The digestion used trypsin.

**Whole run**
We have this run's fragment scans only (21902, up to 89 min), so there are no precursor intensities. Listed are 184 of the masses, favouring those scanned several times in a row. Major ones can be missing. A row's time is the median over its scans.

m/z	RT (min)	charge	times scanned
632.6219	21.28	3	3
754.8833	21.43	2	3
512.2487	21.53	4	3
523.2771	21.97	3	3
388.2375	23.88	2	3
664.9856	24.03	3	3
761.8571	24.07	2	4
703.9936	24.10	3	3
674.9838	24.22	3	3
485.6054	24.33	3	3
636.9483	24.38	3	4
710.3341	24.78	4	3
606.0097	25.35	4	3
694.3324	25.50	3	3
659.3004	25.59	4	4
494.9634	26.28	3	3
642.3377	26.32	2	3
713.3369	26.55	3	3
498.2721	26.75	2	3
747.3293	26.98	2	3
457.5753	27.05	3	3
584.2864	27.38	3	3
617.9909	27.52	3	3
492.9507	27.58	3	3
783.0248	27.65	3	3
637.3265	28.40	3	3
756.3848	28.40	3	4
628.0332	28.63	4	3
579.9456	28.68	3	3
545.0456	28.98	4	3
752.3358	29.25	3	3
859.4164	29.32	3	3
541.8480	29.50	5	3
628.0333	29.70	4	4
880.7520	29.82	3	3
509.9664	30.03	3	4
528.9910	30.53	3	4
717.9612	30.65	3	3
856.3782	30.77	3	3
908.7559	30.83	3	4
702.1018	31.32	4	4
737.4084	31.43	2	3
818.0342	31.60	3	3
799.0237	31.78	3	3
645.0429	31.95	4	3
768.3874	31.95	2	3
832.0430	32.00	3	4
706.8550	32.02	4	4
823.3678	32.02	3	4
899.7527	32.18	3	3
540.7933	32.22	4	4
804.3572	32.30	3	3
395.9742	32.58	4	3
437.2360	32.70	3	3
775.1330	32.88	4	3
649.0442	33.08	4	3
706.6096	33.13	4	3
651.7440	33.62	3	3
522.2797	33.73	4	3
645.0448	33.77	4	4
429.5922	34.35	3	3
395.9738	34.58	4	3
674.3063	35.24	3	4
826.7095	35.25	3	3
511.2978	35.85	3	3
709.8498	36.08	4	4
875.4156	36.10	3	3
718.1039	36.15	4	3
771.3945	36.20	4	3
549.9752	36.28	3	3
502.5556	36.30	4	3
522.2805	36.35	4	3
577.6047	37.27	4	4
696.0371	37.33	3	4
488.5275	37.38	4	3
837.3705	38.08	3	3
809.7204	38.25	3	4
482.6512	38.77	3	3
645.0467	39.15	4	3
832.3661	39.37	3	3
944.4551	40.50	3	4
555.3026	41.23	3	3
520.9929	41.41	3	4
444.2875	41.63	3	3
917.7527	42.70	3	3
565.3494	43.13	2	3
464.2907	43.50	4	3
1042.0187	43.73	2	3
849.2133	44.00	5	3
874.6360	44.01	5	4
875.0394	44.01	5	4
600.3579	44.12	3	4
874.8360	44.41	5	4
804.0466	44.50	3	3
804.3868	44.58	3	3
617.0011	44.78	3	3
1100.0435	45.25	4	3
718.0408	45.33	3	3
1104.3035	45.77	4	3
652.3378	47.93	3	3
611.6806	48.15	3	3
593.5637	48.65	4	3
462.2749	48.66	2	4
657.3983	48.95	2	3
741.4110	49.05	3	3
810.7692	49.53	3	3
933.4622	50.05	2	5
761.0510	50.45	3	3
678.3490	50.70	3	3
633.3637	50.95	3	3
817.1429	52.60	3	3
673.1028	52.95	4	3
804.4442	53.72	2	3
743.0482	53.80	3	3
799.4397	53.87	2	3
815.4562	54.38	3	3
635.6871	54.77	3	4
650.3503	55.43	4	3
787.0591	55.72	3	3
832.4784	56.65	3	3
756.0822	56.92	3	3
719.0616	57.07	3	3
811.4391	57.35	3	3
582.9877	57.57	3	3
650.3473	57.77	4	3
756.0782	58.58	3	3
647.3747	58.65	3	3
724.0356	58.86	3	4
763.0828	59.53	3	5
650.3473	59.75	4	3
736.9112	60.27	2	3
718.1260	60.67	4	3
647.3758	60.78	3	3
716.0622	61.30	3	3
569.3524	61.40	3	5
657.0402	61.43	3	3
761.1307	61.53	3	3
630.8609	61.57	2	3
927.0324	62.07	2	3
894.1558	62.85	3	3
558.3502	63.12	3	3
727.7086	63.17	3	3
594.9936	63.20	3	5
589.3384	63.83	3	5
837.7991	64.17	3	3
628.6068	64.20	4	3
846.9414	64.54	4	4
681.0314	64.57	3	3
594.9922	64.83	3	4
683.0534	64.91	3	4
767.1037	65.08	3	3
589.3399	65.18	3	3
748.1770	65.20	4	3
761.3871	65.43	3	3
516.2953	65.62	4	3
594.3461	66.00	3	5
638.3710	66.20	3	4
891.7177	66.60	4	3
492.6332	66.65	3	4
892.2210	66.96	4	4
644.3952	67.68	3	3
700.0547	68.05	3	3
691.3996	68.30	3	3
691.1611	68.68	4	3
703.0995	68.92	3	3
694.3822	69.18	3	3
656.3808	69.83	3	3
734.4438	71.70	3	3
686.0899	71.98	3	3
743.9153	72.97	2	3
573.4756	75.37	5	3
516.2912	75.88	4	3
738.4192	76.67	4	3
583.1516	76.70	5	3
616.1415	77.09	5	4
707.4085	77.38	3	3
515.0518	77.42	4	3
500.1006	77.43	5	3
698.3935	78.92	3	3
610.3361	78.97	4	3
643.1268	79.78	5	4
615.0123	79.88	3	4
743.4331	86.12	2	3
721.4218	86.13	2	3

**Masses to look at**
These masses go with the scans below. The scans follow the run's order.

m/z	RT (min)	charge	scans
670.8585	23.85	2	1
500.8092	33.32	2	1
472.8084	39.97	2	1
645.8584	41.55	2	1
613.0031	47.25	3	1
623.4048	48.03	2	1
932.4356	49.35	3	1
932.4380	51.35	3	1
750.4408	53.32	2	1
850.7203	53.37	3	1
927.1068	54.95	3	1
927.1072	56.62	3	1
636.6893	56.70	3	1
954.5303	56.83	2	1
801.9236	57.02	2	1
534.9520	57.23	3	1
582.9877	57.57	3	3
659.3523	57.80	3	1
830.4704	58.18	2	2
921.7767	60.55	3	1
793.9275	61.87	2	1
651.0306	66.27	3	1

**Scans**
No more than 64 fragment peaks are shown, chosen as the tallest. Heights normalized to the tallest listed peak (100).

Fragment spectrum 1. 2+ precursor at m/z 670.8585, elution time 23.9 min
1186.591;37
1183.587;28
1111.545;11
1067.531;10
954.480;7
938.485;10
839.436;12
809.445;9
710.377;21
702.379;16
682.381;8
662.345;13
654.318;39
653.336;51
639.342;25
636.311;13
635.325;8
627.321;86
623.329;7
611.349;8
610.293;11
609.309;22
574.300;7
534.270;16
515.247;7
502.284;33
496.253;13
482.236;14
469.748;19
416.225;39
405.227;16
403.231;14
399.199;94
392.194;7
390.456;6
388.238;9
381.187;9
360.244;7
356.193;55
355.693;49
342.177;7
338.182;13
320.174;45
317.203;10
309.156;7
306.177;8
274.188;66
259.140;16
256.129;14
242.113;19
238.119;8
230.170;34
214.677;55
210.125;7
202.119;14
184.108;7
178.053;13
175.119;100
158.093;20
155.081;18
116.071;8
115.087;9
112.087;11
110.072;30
Interpretation: [TMT6plex]-SANHAVEEVR (very strong)
Peaks accounted for:
H immonium: 110.072
R-17 immonium: 112.087
y1-17: 158.093
y1: 175.119
tag ion: 230.170
y2: 274.188
b1: 317.203
b5^2: 355.693
a2: 360.244
b2: 388.238
y3: 403.231
b6^2: 405.227
b7^2: 469.748
b3: 502.284
y4-17: 515.247
b8^2: 534.270
a4: 611.349
b4: 639.342
precursor-17^2: 662.345
a5: 682.381
y6: 702.379
b5: 710.377
b6: 809.445
y7: 839.436
b7: 938.485
b8: 1067.531

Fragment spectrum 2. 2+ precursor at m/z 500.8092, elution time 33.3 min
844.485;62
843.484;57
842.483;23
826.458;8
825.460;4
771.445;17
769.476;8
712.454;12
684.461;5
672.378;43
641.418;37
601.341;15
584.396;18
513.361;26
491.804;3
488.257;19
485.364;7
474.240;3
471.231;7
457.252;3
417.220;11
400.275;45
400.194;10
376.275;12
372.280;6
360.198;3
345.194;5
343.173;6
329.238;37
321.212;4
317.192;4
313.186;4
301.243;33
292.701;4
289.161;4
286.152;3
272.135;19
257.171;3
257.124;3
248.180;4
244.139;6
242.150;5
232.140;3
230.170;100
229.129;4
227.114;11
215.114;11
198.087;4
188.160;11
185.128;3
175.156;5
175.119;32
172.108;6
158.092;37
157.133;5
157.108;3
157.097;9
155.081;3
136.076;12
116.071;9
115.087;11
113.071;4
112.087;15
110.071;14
Interpretation: [TMT6plex]-VAIAGAGGR (very strong)
Peaks accounted for:
R-17 immonium: 112.087
y1-18: 157.108
AI-28 internal: 157.133
y1-17: 158.092
y1: 175.119
AI internal: 185.128
y2-17: 215.114
tag ion: 230.170
y2: 232.140
IAG internal: 242.150
AGAG internal: 257.124
y3-17: 272.135
y3: 289.161
a1: 301.243
AIAG internal: 313.186
b1: 329.238
y4-17: 343.173
y4: 360.198
a2: 372.280
y5-17: 400.194
b2: 400.275
y5: 417.220
y6-17: 471.231
a3: 485.364
y6: 488.257
precursor-18^2: 491.804
b3: 513.361
b4: 584.396
y7: 601.341
b5: 641.418
y8: 672.378
a6: 684.461
b6: 712.454
b7: 769.476

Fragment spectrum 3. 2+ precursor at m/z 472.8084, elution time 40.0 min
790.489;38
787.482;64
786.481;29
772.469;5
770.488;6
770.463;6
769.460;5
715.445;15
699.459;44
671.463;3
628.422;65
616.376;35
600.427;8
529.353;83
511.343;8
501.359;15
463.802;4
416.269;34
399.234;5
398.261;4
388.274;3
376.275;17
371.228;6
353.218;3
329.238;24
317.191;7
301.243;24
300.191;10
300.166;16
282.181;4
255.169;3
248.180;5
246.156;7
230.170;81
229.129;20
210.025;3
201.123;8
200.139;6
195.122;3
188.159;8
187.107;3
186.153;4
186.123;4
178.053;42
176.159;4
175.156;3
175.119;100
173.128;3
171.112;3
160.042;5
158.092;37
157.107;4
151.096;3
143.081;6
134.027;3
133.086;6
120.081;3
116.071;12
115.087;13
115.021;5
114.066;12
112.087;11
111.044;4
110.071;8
Interpretation: [TMT6plex]-VSLVAAR (very strong)
Peaks accounted for:
R-17 immonium: 112.087
AA-28 internal: 115.087
AA internal: 143.081
y1-18: 157.107
y1-17: 158.092
VA internal: 171.112
SL-28 internal: 173.128
y1: 175.119
SL internal: 201.123
y2-17: 229.129
tag ion: 230.170
y2: 246.156
SLV-18 internal: 282.181
y3-17: 300.166
SLV internal: 300.191
a1: 301.243
y3: 317.191
b1: 329.238
SLVA internal: 371.228
a2: 388.274
b2-18: 398.261
y4-17: 399.234
b2: 416.269
precursor-18^2: 463.802
a3: 501.359
b3-18: 511.343
b3: 529.353
a4: 600.427
y6: 616.376
b4: 628.422
a5: 671.463
b5: 699.459

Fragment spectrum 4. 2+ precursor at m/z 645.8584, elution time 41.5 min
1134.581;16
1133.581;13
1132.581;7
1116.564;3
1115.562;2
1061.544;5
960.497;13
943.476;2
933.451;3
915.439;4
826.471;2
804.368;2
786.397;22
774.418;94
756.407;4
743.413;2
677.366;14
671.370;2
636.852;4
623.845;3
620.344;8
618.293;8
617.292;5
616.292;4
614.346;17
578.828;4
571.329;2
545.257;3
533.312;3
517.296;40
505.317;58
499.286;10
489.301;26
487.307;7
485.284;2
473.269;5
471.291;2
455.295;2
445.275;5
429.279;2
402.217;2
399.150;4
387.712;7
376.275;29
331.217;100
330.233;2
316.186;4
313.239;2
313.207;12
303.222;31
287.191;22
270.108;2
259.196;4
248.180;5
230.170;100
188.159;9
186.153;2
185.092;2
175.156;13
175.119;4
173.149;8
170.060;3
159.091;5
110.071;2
Interpretation: [TMT6plex]-TWPGDEK[TMT6plex] (very strong)
Peaks accounted for:
W immonium: 159.091
tag ion: 230.170
PGD internal: 270.108
a1: 303.222
b1: 331.217
y1: 376.275
y5^2: 387.712
PGDE internal: 399.150
y2-18: 487.307
a2: 489.301
b2-18: 499.286
y2: 505.317
b2: 517.296
b3: 614.346
y3: 620.344
precursor-18^2: 636.852
b4: 671.370
y4: 677.366
y5-18: 756.407
y5: 774.418
b5: 786.397
b6: 915.439
y6-17: 943.476
y6: 960.497

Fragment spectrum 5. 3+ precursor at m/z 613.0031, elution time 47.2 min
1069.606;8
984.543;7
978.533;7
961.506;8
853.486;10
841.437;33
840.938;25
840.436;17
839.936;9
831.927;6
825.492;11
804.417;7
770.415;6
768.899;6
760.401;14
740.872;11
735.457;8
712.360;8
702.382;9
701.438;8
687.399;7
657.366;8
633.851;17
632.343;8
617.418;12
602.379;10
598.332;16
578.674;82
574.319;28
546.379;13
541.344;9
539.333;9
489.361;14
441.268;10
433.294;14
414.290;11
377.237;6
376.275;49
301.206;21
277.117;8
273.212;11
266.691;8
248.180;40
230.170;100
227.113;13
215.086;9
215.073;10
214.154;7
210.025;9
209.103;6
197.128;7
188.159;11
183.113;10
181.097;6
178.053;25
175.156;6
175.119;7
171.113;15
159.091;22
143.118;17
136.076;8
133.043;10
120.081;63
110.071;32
Interpretation: [TMT6plex]-ALC[Carbamidomethyl]WVC[Carbamidomethyl]AQSRK[TMT6plex] (very strong)
Peaks accounted for:
C(cam) immonium: 133.043
W immonium: 159.091
tag ion: 230.170
y2^2: 266.691
a1: 273.212
b1: 301.206
y1: 376.275
b2: 414.290
b3: 574.319
y3-17: 602.379
y8^2: 632.343
y9^2: 712.360
b4: 760.401
y10^2: 768.899
y6-17: 961.506
y6: 978.533

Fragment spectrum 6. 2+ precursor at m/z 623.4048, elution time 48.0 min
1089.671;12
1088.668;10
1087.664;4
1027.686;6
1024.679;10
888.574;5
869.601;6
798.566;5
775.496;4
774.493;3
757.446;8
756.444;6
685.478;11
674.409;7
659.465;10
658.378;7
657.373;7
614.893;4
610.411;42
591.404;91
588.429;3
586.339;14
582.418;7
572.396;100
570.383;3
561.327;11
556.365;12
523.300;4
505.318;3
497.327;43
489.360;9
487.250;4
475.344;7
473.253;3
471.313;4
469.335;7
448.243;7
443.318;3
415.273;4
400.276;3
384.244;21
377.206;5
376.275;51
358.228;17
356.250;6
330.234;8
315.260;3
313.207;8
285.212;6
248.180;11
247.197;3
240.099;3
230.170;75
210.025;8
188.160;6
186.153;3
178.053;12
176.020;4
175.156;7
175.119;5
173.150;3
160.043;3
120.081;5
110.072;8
Interpretation: [TMT6plex]-M[Oxidation]ALIPVK[TMT6plex] (strong)
Peaks accounted for:
tag ion: 230.170
y1: 376.275
b1: 377.206
b2-64: 384.244
b2: 448.243
y2: 475.344
b3-64: 497.327
b3: 561.327
y3: 572.396
precursor-64^2: 591.404
b4-64: 610.411
precursor-17^2: 614.893
b4: 674.409
y4: 685.478
y5: 798.566
y6: 869.601

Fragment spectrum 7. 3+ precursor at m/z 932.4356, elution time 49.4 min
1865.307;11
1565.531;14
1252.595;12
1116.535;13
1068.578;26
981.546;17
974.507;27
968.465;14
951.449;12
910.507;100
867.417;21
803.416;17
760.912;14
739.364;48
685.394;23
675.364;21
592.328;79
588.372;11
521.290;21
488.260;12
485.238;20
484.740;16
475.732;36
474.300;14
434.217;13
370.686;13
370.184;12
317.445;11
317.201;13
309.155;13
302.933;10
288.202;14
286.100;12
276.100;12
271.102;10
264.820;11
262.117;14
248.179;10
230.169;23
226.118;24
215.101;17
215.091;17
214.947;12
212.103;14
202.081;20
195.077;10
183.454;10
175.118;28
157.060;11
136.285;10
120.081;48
Interpretation: [TMT6plex]-SFGAM[Oxidation]QTFNSSEMSAPQM[Oxidation]QSVLR (strong)
Peaks accounted for:
F immonium: 120.081
y1: 175.118
tag ion: 230.169
GAM[Oxidation] internal: 276.100
y2: 288.202
b1: 317.201
y4: 474.300
b3: 521.290
b4: 592.328
b5-64: 675.364
y6-64: 685.394
b5: 739.364
b6: 867.417
y8-64: 910.507
b7-17: 951.449
b7: 968.465
y8: 974.507
y9-64: 981.546
y10-64: 1068.578

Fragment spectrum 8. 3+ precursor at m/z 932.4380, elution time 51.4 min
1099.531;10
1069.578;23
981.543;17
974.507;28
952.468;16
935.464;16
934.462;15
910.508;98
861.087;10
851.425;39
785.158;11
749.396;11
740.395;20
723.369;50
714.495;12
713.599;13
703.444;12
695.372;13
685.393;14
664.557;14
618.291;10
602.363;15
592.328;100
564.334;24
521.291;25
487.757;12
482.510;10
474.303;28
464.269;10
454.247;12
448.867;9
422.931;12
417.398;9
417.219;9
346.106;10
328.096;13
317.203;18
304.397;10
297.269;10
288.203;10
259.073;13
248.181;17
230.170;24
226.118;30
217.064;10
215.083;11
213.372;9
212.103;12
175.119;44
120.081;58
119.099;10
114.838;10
Same precursor as scan 7, but 2 min later. A modification may sit on another residue here, which would move the fragments between the two sites. Recurring here: scan 7's b1, b3, b4, y1, y2, y4 and y8.
Interpretation: [TMT6plex]-SFGAMQTFNSSEM[Oxidation]SAPQM[Oxidation]QSVLR (very strong)
Peaks accounted for:
F immonium: 120.081
y1: 175.119
PQ internal: 226.118
tag ion: 230.170
y2: 288.203
b1: 317.203
b2: 464.269
y4: 474.303
y8^2: 487.757
b3: 521.291
a4: 564.334
b4: 592.328
y5: 602.363
y6-64: 685.393
a5: 695.372
b5: 723.369
y6: 749.396
b6: 851.425
y8-64: 910.508
b7-18: 934.462
b7-18 13C: 935.464
b7: 952.468
y8: 974.507
y9-64: 981.543

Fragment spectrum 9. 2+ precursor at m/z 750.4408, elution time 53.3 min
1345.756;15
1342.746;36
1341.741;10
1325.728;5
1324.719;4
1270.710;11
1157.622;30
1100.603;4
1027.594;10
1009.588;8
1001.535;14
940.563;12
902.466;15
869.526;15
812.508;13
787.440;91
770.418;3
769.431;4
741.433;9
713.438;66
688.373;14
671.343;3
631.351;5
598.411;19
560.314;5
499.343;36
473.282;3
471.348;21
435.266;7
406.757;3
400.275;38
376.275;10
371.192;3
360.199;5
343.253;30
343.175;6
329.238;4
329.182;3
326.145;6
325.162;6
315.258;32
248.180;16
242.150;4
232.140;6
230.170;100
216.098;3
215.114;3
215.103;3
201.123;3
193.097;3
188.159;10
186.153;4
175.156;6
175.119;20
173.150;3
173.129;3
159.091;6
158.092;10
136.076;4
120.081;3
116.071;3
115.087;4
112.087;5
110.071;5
Interpretation: [TMT6plex]-LGVVDVGASLQGR (very strong)
Peaks accounted for:
R-17 immonium: 112.087
y1-17: 158.092
SL-28 internal: 173.129
y1: 175.119
SL internal: 201.123
VD internal: 215.103
y2-17: 215.114
GAS internal: 216.098
tag ion: 230.170
y2: 232.140
LQ internal: 242.150
a1: 315.258
SLQ internal: 329.182
y3-17: 343.175
b1: 343.253
y3: 360.199
GVVD internal: 371.192
b2: 400.275
a3: 471.348
y4: 473.282
b3: 499.343
y5: 560.314
b4: 598.411
y6: 631.351
y7-17: 671.343
y7: 688.373
b5: 713.438
precursor-18^2: 741.433
y8-18: 769.431
y8-17: 770.418
y8: 787.440
b6: 812.508
b7: 869.526
y9: 902.466
b8: 940.563
y10: 1001.535
b9-18: 1009.588
b9: 1027.594
y11: 1100.603
y12: 1157.622

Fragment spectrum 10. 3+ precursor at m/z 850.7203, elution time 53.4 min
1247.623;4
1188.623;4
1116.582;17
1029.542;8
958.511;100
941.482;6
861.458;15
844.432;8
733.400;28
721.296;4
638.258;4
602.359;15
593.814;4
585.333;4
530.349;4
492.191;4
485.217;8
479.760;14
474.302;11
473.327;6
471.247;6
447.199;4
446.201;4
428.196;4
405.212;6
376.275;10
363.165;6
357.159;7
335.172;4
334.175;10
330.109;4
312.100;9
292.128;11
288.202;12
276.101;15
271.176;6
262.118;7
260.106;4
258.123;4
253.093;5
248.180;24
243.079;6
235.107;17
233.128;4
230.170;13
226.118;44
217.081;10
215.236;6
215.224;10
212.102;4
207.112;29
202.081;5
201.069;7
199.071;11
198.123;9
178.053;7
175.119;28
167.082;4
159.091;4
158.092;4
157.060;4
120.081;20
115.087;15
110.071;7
Against scan 7, this peptide measures about 245.15 Da lighter. Recurring here: that scan's y1, y2 and y4.
Interpretation: SFGAM[Oxidation]QTFNSSEMSAPQMQSVLR (very strong)
Peaks accounted for:
F immonium: 120.081
y1-17: 158.092
y1: 175.119
PQ-28 internal: 198.123
SE-18 internal: 199.071
NS internal: 202.081
a2: 207.112
SE internal: 217.081
PQ internal: 226.118
b2: 235.107
QM internal: 260.106
FN internal: 262.118
y2-17: 271.176
M[Oxidation]Q internal: 276.101
y2: 288.202
b3: 292.128
a4: 335.172
PQM internal: 357.159
b4: 363.165
APQM internal: 428.196
b5-64: 446.201
y8-17^2: 471.247
y4: 474.302
y8^2: 479.760
PQMQ internal: 485.217
b5-18: 492.191
y5-17: 585.333
y5: 602.359
b6: 638.258
b7-18: 721.296
y6: 733.400
y7-17: 844.432
y7: 861.458
y8-17: 941.482
y8: 958.511
y9: 1029.542
y10: 1116.582
y11: 1247.623

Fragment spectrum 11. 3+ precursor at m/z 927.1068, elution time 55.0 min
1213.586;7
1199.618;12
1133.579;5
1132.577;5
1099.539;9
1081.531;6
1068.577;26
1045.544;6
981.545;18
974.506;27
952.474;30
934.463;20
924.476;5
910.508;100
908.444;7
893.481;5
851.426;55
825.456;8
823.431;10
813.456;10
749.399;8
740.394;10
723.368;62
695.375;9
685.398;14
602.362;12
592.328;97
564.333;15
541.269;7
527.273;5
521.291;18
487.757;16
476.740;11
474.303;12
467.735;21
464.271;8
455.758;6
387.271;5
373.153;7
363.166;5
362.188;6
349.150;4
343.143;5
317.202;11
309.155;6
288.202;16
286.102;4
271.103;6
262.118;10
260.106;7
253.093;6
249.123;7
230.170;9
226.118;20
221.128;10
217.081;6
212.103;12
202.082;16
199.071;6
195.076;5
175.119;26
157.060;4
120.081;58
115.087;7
Compared with scan 7, this peptide measures about 15.99 Da lighter. Shared peaks include scan 7's b1, b3, b4, y1, y2, y4 and y8. Shifted by that mass: that scan's b5 to 723.368, b6 to 851.426, b7 to 952.474.
Interpretation: [TMT6plex]-SFGAMQTFNSSEMSAPQM[Oxidation]QSVLR (very strong)
Peaks accounted for:
F immonium: 120.081
y1: 175.119
SE-18 internal: 199.071
NS internal: 202.082
SE internal: 217.081
TF-28 internal: 221.128
PQ internal: 226.118
tag ion: 230.170
TF internal: 249.123
MQ internal: 260.106
FN internal: 262.118
y2: 288.202
b1: 317.202
FNS internal: 349.150
TFN internal: 363.166
PQM[Oxidation] internal: 373.153
y3: 387.271
y8-64^2: 455.758
b2: 464.271
y4: 474.303
y8^2: 487.757
b3: 521.291
a4: 564.333
b4: 592.328
y5: 602.362
y6-64: 685.398
a5: 695.375
b5: 723.368
y6: 749.399
y7-64: 813.456
a6: 823.431
b6: 851.426
y8-64: 910.508
a7: 924.476
b7-18: 934.463
b7: 952.474
y8: 974.506
y9-64: 981.545
y9: 1045.544
y10-64: 1068.577
b8-18: 1081.531
b8: 1099.539
y10: 1132.577
y10 13C: 1133.579
y11-64: 1199.618
b9: 1213.586

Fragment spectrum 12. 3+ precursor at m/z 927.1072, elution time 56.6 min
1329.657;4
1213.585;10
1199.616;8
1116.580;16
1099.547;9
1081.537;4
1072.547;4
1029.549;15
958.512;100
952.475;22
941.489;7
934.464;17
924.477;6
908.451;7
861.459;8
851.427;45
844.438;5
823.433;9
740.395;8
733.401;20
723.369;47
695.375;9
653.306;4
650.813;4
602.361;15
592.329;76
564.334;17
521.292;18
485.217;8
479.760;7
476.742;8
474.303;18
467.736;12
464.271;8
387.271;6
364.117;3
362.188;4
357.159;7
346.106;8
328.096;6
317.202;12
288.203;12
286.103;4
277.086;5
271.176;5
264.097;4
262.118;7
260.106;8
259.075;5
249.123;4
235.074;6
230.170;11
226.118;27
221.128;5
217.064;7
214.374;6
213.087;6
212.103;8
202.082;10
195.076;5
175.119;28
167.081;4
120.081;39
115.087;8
The same precursor as scan 11, but 2 min later. A modification may sit on another residue here, which would move the fragments between the two sites. Recurring here: that scan's b7, b8, b9, y1, y2, y3, y4 and y5.
Interpretation: [TMT6plex]-SFGAMQTFNSSEM[Oxidation]SAPQMQSVLR (very strong)
Peaks accounted for:
F immonium: 120.081
y1: 175.119
NS internal: 202.082
M[Oxidation]S-18 internal: 217.064
TF-28 internal: 221.128
PQ internal: 226.118
tag ion: 230.170
M[Oxidation]S internal: 235.074
TF internal: 249.123
EM[Oxidation]-18 internal: 259.075
MQ internal: 260.106
FN internal: 262.118
y2-17: 271.176
EM[Oxidation] internal: 277.086
y2: 288.203
b1: 317.202
SEM[Oxidation]-18 internal: 346.106
PQM internal: 357.159
SEM[Oxidation] internal: 364.117
y3: 387.271
b2: 464.271
y4: 474.303
y8^2: 479.760
PQMQ internal: 485.217
b3: 521.292
a4: 564.334
b4: 592.329
y5: 602.361
a5: 695.375
b5: 723.369
y6: 733.401
a6: 823.433
y7-17: 844.438
b6: 851.427
y7: 861.459
a7: 924.477
b7-18: 934.464
y8-17: 941.489
b7: 952.475
y8: 958.512
y9: 1029.549
b8-18: 1081.537
b8: 1099.547
y10: 1116.580
y11-64: 1199.616
b9: 1213.585

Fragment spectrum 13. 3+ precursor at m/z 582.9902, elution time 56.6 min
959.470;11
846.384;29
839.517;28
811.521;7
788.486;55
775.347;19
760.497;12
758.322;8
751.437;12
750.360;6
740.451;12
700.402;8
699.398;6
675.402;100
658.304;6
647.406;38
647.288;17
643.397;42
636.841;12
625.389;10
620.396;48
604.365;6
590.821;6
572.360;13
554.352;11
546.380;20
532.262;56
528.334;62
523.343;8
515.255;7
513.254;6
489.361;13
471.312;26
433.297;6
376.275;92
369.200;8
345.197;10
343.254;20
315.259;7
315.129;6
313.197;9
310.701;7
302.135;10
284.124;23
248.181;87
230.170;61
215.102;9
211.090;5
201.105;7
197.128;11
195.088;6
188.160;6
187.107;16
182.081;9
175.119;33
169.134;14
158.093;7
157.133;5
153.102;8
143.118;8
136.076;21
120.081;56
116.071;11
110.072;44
Interpretation: [TMT6plex]-LQGFIIAQDYGHR (very strong)
Peaks accounted for:
H immonium: 110.072
F immonium: 120.081
Y immonium: 136.076
y1-17: 158.093
y1: 175.119
GH internal: 195.088
tag ion: 230.170
AQD internal: 315.129
a1: 315.259
b1: 343.254
y3: 369.200
b2: 471.312
b3: 528.334
y4: 532.262
y5: 647.288
a4: 647.406
b4: 675.402
y6-17: 758.322
a5: 760.497
y6: 775.347
b5: 788.486
y7: 846.384
y8: 959.470

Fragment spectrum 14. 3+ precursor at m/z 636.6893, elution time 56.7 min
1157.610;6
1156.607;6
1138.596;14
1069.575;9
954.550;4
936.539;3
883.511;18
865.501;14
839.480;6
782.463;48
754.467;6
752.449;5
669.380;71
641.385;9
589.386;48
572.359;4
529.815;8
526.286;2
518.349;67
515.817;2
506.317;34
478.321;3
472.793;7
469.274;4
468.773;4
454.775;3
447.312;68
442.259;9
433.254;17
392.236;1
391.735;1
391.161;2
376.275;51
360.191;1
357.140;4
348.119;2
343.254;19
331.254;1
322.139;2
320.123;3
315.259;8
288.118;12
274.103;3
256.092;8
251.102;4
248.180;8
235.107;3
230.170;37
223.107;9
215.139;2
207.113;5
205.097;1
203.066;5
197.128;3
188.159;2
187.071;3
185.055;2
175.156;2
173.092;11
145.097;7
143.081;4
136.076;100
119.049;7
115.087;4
Interpretation: [TMT6plex]-IYYITADSYAAAK[TMT6plex] (very strong)
Peaks accounted for:
AA-28 internal: 115.087
Y immonium: 136.076
AA internal: 143.081
TA-28 internal: 145.097
TA internal: 173.092
DS-18 internal: 185.055
AD internal: 187.071
IT-18 internal: 197.128
DS internal: 203.066
YA-28 internal: 207.113
IT internal: 215.139
SY-28 internal: 223.107
tag ion: 230.170
YA internal: 235.107
SY internal: 251.102
ADS-18 internal: 256.092
ADS internal: 274.103
TAD internal: 288.118
a1: 315.259
SYA internal: 322.139
b1: 343.254
y1: 376.275
y2: 447.312
a2: 478.321
b2: 506.317
y3: 518.349
y4-17: 572.359
y4: 589.386
a3: 641.385
b3: 669.380
y5: 752.449
a4: 754.467
b4: 782.463
y6: 839.480
b5-18: 865.501
b5: 883.511
b6-18: 936.539
b6: 954.550
b7: 1069.575
b8-18: 1138.596
b8: 1156.607
b8 13C: 1157.610

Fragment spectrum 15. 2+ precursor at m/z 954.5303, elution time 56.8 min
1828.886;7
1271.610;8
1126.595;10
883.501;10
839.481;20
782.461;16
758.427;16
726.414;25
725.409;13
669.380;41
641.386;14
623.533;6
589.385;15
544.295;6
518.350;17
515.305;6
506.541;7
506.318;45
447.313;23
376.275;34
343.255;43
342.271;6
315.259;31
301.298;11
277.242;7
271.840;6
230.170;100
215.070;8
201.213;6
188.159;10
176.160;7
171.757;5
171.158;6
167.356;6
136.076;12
Same neutral mass as scan 14, in a different charge state and at about the same time. Recurring here: scan 14's b3, b4, b5, y1, y2, y3, y4 and y6.
Interpretation: [TMT6plex]-IYYITADSYAAAK[TMT6plex] (very strong)
Peaks accounted for:
Y immonium: 136.076
tag ion: 230.170
a1: 315.259
b1: 343.255
y1: 376.275
y2: 447.313
b2: 506.318
y3: 518.350
y4: 589.385
a3: 641.386
b3: 669.380
b4: 782.461
y6: 839.481
b5: 883.501
y9: 1126.595

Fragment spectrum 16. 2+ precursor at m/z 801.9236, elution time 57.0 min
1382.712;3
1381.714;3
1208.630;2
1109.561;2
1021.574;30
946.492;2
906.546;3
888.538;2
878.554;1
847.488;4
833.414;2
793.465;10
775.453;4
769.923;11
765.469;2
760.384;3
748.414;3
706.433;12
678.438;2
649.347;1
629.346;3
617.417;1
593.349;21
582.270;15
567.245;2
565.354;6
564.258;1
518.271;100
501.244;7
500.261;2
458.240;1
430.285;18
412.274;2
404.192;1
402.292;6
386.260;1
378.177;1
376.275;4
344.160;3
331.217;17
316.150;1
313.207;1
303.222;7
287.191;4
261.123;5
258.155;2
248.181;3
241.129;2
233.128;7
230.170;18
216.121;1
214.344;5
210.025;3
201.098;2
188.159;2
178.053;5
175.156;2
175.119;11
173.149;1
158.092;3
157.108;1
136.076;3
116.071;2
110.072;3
Interpretation: [TMT6plex]-TVYLSLDPYM[Oxidation]R (very strong)
Peaks accounted for:
Y immonium: 136.076
y1-18: 157.108
y1-17: 158.092
y1: 175.119
tag ion: 230.170
PY-28 internal: 233.128
y2-64: 258.155
PY internal: 261.123
a1: 303.222
SLD internal: 316.150
b1: 331.217
a2: 402.292
b2-18: 412.274
b2: 430.285
y4-64: 518.271
y4-18: 564.258
a3: 565.354
y4: 582.270
b3: 593.349
a4: 678.438
b4: 706.433
a5: 765.469
precursor-64^2: 769.923
b5-18: 775.453
b5: 793.465
y7-64: 833.414
a6: 878.554
b6-18: 888.538
b6: 906.546
y8-64: 946.492
b7: 1021.574
y9-64: 1109.561
y10-64: 1208.630

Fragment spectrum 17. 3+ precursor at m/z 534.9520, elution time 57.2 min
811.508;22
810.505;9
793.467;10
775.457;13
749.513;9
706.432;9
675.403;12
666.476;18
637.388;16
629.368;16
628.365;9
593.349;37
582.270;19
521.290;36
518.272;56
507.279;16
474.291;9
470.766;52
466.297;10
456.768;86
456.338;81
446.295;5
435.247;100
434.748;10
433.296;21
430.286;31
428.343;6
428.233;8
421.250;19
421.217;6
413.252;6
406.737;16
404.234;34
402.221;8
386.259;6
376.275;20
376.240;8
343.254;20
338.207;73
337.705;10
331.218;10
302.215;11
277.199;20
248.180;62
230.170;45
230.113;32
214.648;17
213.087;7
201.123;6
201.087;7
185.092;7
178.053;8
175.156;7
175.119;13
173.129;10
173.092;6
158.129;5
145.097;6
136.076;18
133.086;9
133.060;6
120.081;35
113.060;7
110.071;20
The same neutral mass as scan 16, in a different charge state and at about the same time. The peaks in common include that scan's b1, b2, b3, b4, b5, y1 and y4.
Interpretation: [TMT6plex]-TVYLSLDPYM[Oxidation]R (strong)
Peaks accounted for:
Y immonium: 136.076
y1: 175.119
tag ion: 230.170
b1: 331.218
y3-64: 421.217
b2: 430.286
y4-64: 518.272
y4: 582.270
b3: 593.349
b4: 706.432
b5-18: 775.457
b5: 793.467

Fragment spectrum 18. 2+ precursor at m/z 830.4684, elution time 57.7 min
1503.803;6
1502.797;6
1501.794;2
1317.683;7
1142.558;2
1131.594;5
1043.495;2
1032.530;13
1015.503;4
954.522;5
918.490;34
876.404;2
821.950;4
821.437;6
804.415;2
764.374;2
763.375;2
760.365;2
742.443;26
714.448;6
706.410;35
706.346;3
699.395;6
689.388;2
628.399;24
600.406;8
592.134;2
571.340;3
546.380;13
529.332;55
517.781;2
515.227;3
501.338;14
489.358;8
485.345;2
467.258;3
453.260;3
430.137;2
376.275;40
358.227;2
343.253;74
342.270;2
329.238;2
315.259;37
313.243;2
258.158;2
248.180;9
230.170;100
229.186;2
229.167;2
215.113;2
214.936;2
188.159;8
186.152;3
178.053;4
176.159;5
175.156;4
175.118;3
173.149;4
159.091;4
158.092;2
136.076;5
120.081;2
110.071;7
Interpretation: [TMT6plex]-LWVNPDC[Carbamidomethyl]GLK[TMT6plex] (very strong)
Peaks accounted for:
W immonium: 159.091
tag ion: 230.170
a1: 315.259
b1: 343.253
y1: 376.275
PDC[Carbamidomethyl]G internal: 430.137
y2: 489.358
a2: 501.338
b2: 529.332
y3: 546.380
a3: 600.406
b3: 628.399
y4-17: 689.388
y4: 706.410
a4: 714.448
b4: 742.443
y5-17: 804.415
y5: 821.437
precursor-17^2: 821.950
y6: 918.490
b6: 954.522
y7-17: 1015.503
y7: 1032.530
y8: 1131.594
y9: 1317.683

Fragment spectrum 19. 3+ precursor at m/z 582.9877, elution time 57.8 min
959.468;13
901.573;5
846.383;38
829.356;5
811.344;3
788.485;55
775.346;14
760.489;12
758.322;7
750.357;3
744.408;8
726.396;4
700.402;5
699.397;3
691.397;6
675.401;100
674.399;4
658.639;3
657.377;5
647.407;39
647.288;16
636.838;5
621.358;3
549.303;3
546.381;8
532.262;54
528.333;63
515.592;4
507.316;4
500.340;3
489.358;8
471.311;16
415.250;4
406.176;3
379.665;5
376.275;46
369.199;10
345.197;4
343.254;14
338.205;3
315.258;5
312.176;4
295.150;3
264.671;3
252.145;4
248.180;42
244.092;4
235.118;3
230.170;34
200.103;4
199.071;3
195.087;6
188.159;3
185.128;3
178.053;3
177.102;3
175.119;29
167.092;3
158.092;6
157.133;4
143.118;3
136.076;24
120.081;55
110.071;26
The same precursor as scan 13. The peaks in common include scan 13's b5, y1, y3, y4, y5, y6, y7 and y8.
Interpretation: [TMT6plex]-LQGFIIAQDYGHR (very strong)
Peaks accounted for:
H immonium: 110.071
F immonium: 120.081
Y immonium: 136.076
IA-28 internal: 157.133
y1-17: 158.092
GH-28 internal: 167.092
y1: 175.119
IA internal: 185.128
GH internal: 195.087
AQ internal: 200.103
tag ion: 230.170
QD internal: 244.092
y2-17: 295.150
y2: 312.176
a1: 315.258
b1: 343.254
y3: 369.199
y6-17^2: 379.665
b2: 471.311
a3: 500.340
b3: 528.333
y4: 532.262
y5: 647.288
a4: 647.407
b4: 675.401
y6-17: 758.322
a5: 760.489
y6: 775.346
b5: 788.485
y7-17: 829.356
y7: 846.383
b6: 901.573
y8: 959.468

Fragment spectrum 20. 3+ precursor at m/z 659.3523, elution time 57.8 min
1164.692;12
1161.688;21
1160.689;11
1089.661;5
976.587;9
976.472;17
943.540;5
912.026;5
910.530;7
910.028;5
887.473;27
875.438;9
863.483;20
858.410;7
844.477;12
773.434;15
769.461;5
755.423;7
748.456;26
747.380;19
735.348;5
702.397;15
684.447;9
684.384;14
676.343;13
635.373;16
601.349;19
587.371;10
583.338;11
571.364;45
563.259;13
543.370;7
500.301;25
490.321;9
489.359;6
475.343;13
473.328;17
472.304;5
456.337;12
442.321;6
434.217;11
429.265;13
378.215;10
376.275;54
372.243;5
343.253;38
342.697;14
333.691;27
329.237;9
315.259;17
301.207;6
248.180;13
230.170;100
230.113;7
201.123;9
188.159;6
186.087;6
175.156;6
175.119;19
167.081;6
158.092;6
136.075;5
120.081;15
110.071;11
Interpretation: [TMT6plex]-AAGATTANITQAIEQMR (very strong)
Peaks accounted for:
y1-17: 158.092
y1: 175.119
GAT internal: 230.113
tag ion: 230.170
b1: 301.207
b2: 372.243
b3: 429.265
y3: 434.217
a4: 472.304
b4: 500.301
y4: 563.259
b5-18: 583.338
b5: 601.349
y5: 676.343
b6-18: 684.384
b6: 702.397
y6: 747.380
b7-18: 755.423
b7: 773.434
y7-17: 858.410
y7: 875.438
b8: 887.473

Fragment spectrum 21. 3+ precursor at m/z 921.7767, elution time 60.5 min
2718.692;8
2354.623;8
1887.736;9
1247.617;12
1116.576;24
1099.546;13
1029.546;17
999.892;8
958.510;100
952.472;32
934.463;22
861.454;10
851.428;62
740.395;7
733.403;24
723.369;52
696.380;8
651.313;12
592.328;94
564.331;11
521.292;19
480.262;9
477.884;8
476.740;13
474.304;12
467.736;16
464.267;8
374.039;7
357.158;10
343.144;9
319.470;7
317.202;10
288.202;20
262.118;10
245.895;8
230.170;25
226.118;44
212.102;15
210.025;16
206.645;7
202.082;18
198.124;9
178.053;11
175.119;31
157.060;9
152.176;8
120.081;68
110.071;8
Compared with scan 11, the neutral mass is about 15.99 Da lighter. The peaks in common include scan 11's b4, b5, b6, b7, b8, y1, y2 and y4. Shifted by that mass: scan 11's y6 to 733.403, y8 to 958.510, y9 to 1029.546, y10 to 1116.576.
Interpretation: [TMT6plex]-SFGAMQTFNSSEMSAPQMQSVLR (very strong)
Peaks accounted for:
F immonium: 120.081
y1: 175.119
PQ-28 internal: 198.124
NS internal: 202.082
PQ internal: 226.118
tag ion: 230.170
FN internal: 262.118
y2: 288.202
b1: 317.202
PQM internal: 357.158
b2: 464.267
y4: 474.304
b3: 521.292
a4: 564.331
b4: 592.328
b5: 723.369
y6: 733.403
b6: 851.428
y7: 861.454
b7-18: 934.463
b7: 952.472
y8: 958.510
y9: 1029.546
b8: 1099.546
y10: 1116.576
y11: 1247.617

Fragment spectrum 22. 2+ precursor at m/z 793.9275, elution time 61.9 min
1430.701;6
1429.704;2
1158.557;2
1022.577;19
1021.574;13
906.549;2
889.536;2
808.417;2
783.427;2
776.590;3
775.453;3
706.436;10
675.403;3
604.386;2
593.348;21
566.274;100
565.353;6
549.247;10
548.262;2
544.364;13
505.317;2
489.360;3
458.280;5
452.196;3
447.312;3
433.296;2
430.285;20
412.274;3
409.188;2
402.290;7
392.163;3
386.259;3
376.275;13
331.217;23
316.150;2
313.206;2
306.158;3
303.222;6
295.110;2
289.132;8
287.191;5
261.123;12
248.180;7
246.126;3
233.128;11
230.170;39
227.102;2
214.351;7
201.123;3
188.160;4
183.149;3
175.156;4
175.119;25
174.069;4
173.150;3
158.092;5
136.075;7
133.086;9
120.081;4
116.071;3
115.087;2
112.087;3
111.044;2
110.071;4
Compared with scan 16, this peptide measures about 15.99 Da lighter. The peaks in common include that scan's b1, b2, b3, b4, b6, b7 and y1. Moved by the same mass: that scan's y4 to 566.274.
Interpretation: [TMT6plex]-TVYLSLDPYMR (very strong)
Peaks accounted for:
R-17 immonium: 112.087
Y immonium: 136.075
y1-17: 158.092
y1: 175.119
LS internal: 201.123
tag ion: 230.170
PY-28 internal: 233.128
PY internal: 261.123
y2-17: 289.132
YM internal: 295.110
a1: 303.222
y2: 306.158
SLD internal: 316.150
b1: 331.217
PYM internal: 392.163
a2: 402.290
b2-18: 412.274
b2: 430.285
y3-17: 452.196
y4-18: 548.262
y4-17: 549.247
a3: 565.353
y4: 566.274
b3: 593.348
b4: 706.436
b5-18: 775.453
b6: 906.549
b7: 1021.574

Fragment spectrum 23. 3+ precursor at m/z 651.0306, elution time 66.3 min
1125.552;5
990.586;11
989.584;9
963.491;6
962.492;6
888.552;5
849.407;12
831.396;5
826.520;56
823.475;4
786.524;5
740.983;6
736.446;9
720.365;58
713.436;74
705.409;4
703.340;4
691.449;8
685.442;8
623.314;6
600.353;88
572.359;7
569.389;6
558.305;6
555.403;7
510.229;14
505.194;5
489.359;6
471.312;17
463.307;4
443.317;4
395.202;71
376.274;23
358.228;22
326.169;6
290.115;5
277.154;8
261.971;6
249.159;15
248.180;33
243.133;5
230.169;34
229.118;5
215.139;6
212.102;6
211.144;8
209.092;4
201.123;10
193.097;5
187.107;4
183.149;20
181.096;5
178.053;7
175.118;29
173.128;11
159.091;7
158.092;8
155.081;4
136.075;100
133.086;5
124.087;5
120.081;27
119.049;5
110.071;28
Interpretation: [TMT6plex]-QIEILYIEPIDGYR (very strong)
Peaks accounted for:
Y immonium: 136.075
y1-17: 158.092
y1: 175.118
PI-28 internal: 183.149
ID-28 internal: 201.123
PI internal: 211.144
IE-28 internal: 215.139
ID internal: 229.118
tag ion: 230.169
IE internal: 243.133
LY-28 internal: 249.159
LY internal: 277.154
PID internal: 326.169
b1: 358.228
y3: 395.202
a2: 443.317
b2: 471.312
y4: 510.229
a3: 572.359
b3: 600.353
y5: 623.314
a4: 685.442
y6-17: 703.340
b4: 713.436
y6: 720.365
b5: 826.520
y7-18: 831.396
y7: 849.407
y8: 962.492
y8 13C: 963.491
b6: 989.584
y9: 1125.552

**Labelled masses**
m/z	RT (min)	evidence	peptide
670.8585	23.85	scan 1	[TMT6plex]-SANHAVEEVR
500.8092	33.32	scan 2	[TMT6plex]-VAIAGAGGR
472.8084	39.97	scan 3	[TMT6plex]-VSLVAAR
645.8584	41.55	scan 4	[TMT6plex]-TWPGDEK[TMT6plex]
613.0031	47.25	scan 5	[TMT6plex]-ALC[Carbamidomethyl]WVC[Carbamidomethyl]AQSRK[TMT6plex]
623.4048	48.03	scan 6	[TMT6plex]-M[Oxidation]ALIPVK[TMT6plex]
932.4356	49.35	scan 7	[TMT6plex]-SFGAM[Oxidation]QTFNSSEMSAPQM[Oxidation]QSVLR
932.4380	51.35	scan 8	[TMT6plex]-SFGAMQTFNSSEM[Oxidation]SAPQM[Oxidation]QSVLR
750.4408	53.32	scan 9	[TMT6plex]-LGVVDVGASLQGR
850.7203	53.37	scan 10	SFGAM[Oxidation]QTFNSSEMSAPQMQSVLR
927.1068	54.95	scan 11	[TMT6plex]-SFGAMQTFNSSEMSAPQM[Oxidation]QSVLR
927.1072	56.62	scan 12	[TMT6plex]-SFGAMQTFNSSEM[Oxidation]SAPQMQSVLR
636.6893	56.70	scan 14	[TMT6plex]-IYYITADSYAAAK[TMT6plex]
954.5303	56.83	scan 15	[TMT6plex]-IYYITADSYAAAK[TMT6plex]
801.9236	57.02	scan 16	[TMT6plex]-TVYLSLDPYM[Oxidation]R
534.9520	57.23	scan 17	[TMT6plex]-TVYLSLDPYM[Oxidation]R
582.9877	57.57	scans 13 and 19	[TMT6plex]-LQGFIIAQDYGHR
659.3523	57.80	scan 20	[TMT6plex]-AAGATTANITQAIEQMR
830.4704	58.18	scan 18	[TMT6plex]-LWVNPDC[Carbamidomethyl]GLK[TMT6plex]
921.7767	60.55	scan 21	[TMT6plex]-SFGAMQTFNSSEMSAPQMQSVLR
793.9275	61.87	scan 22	[TMT6plex]-TVYLSLDPYMR
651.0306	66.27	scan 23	[TMT6plex]-QIEILYIEPIDGYR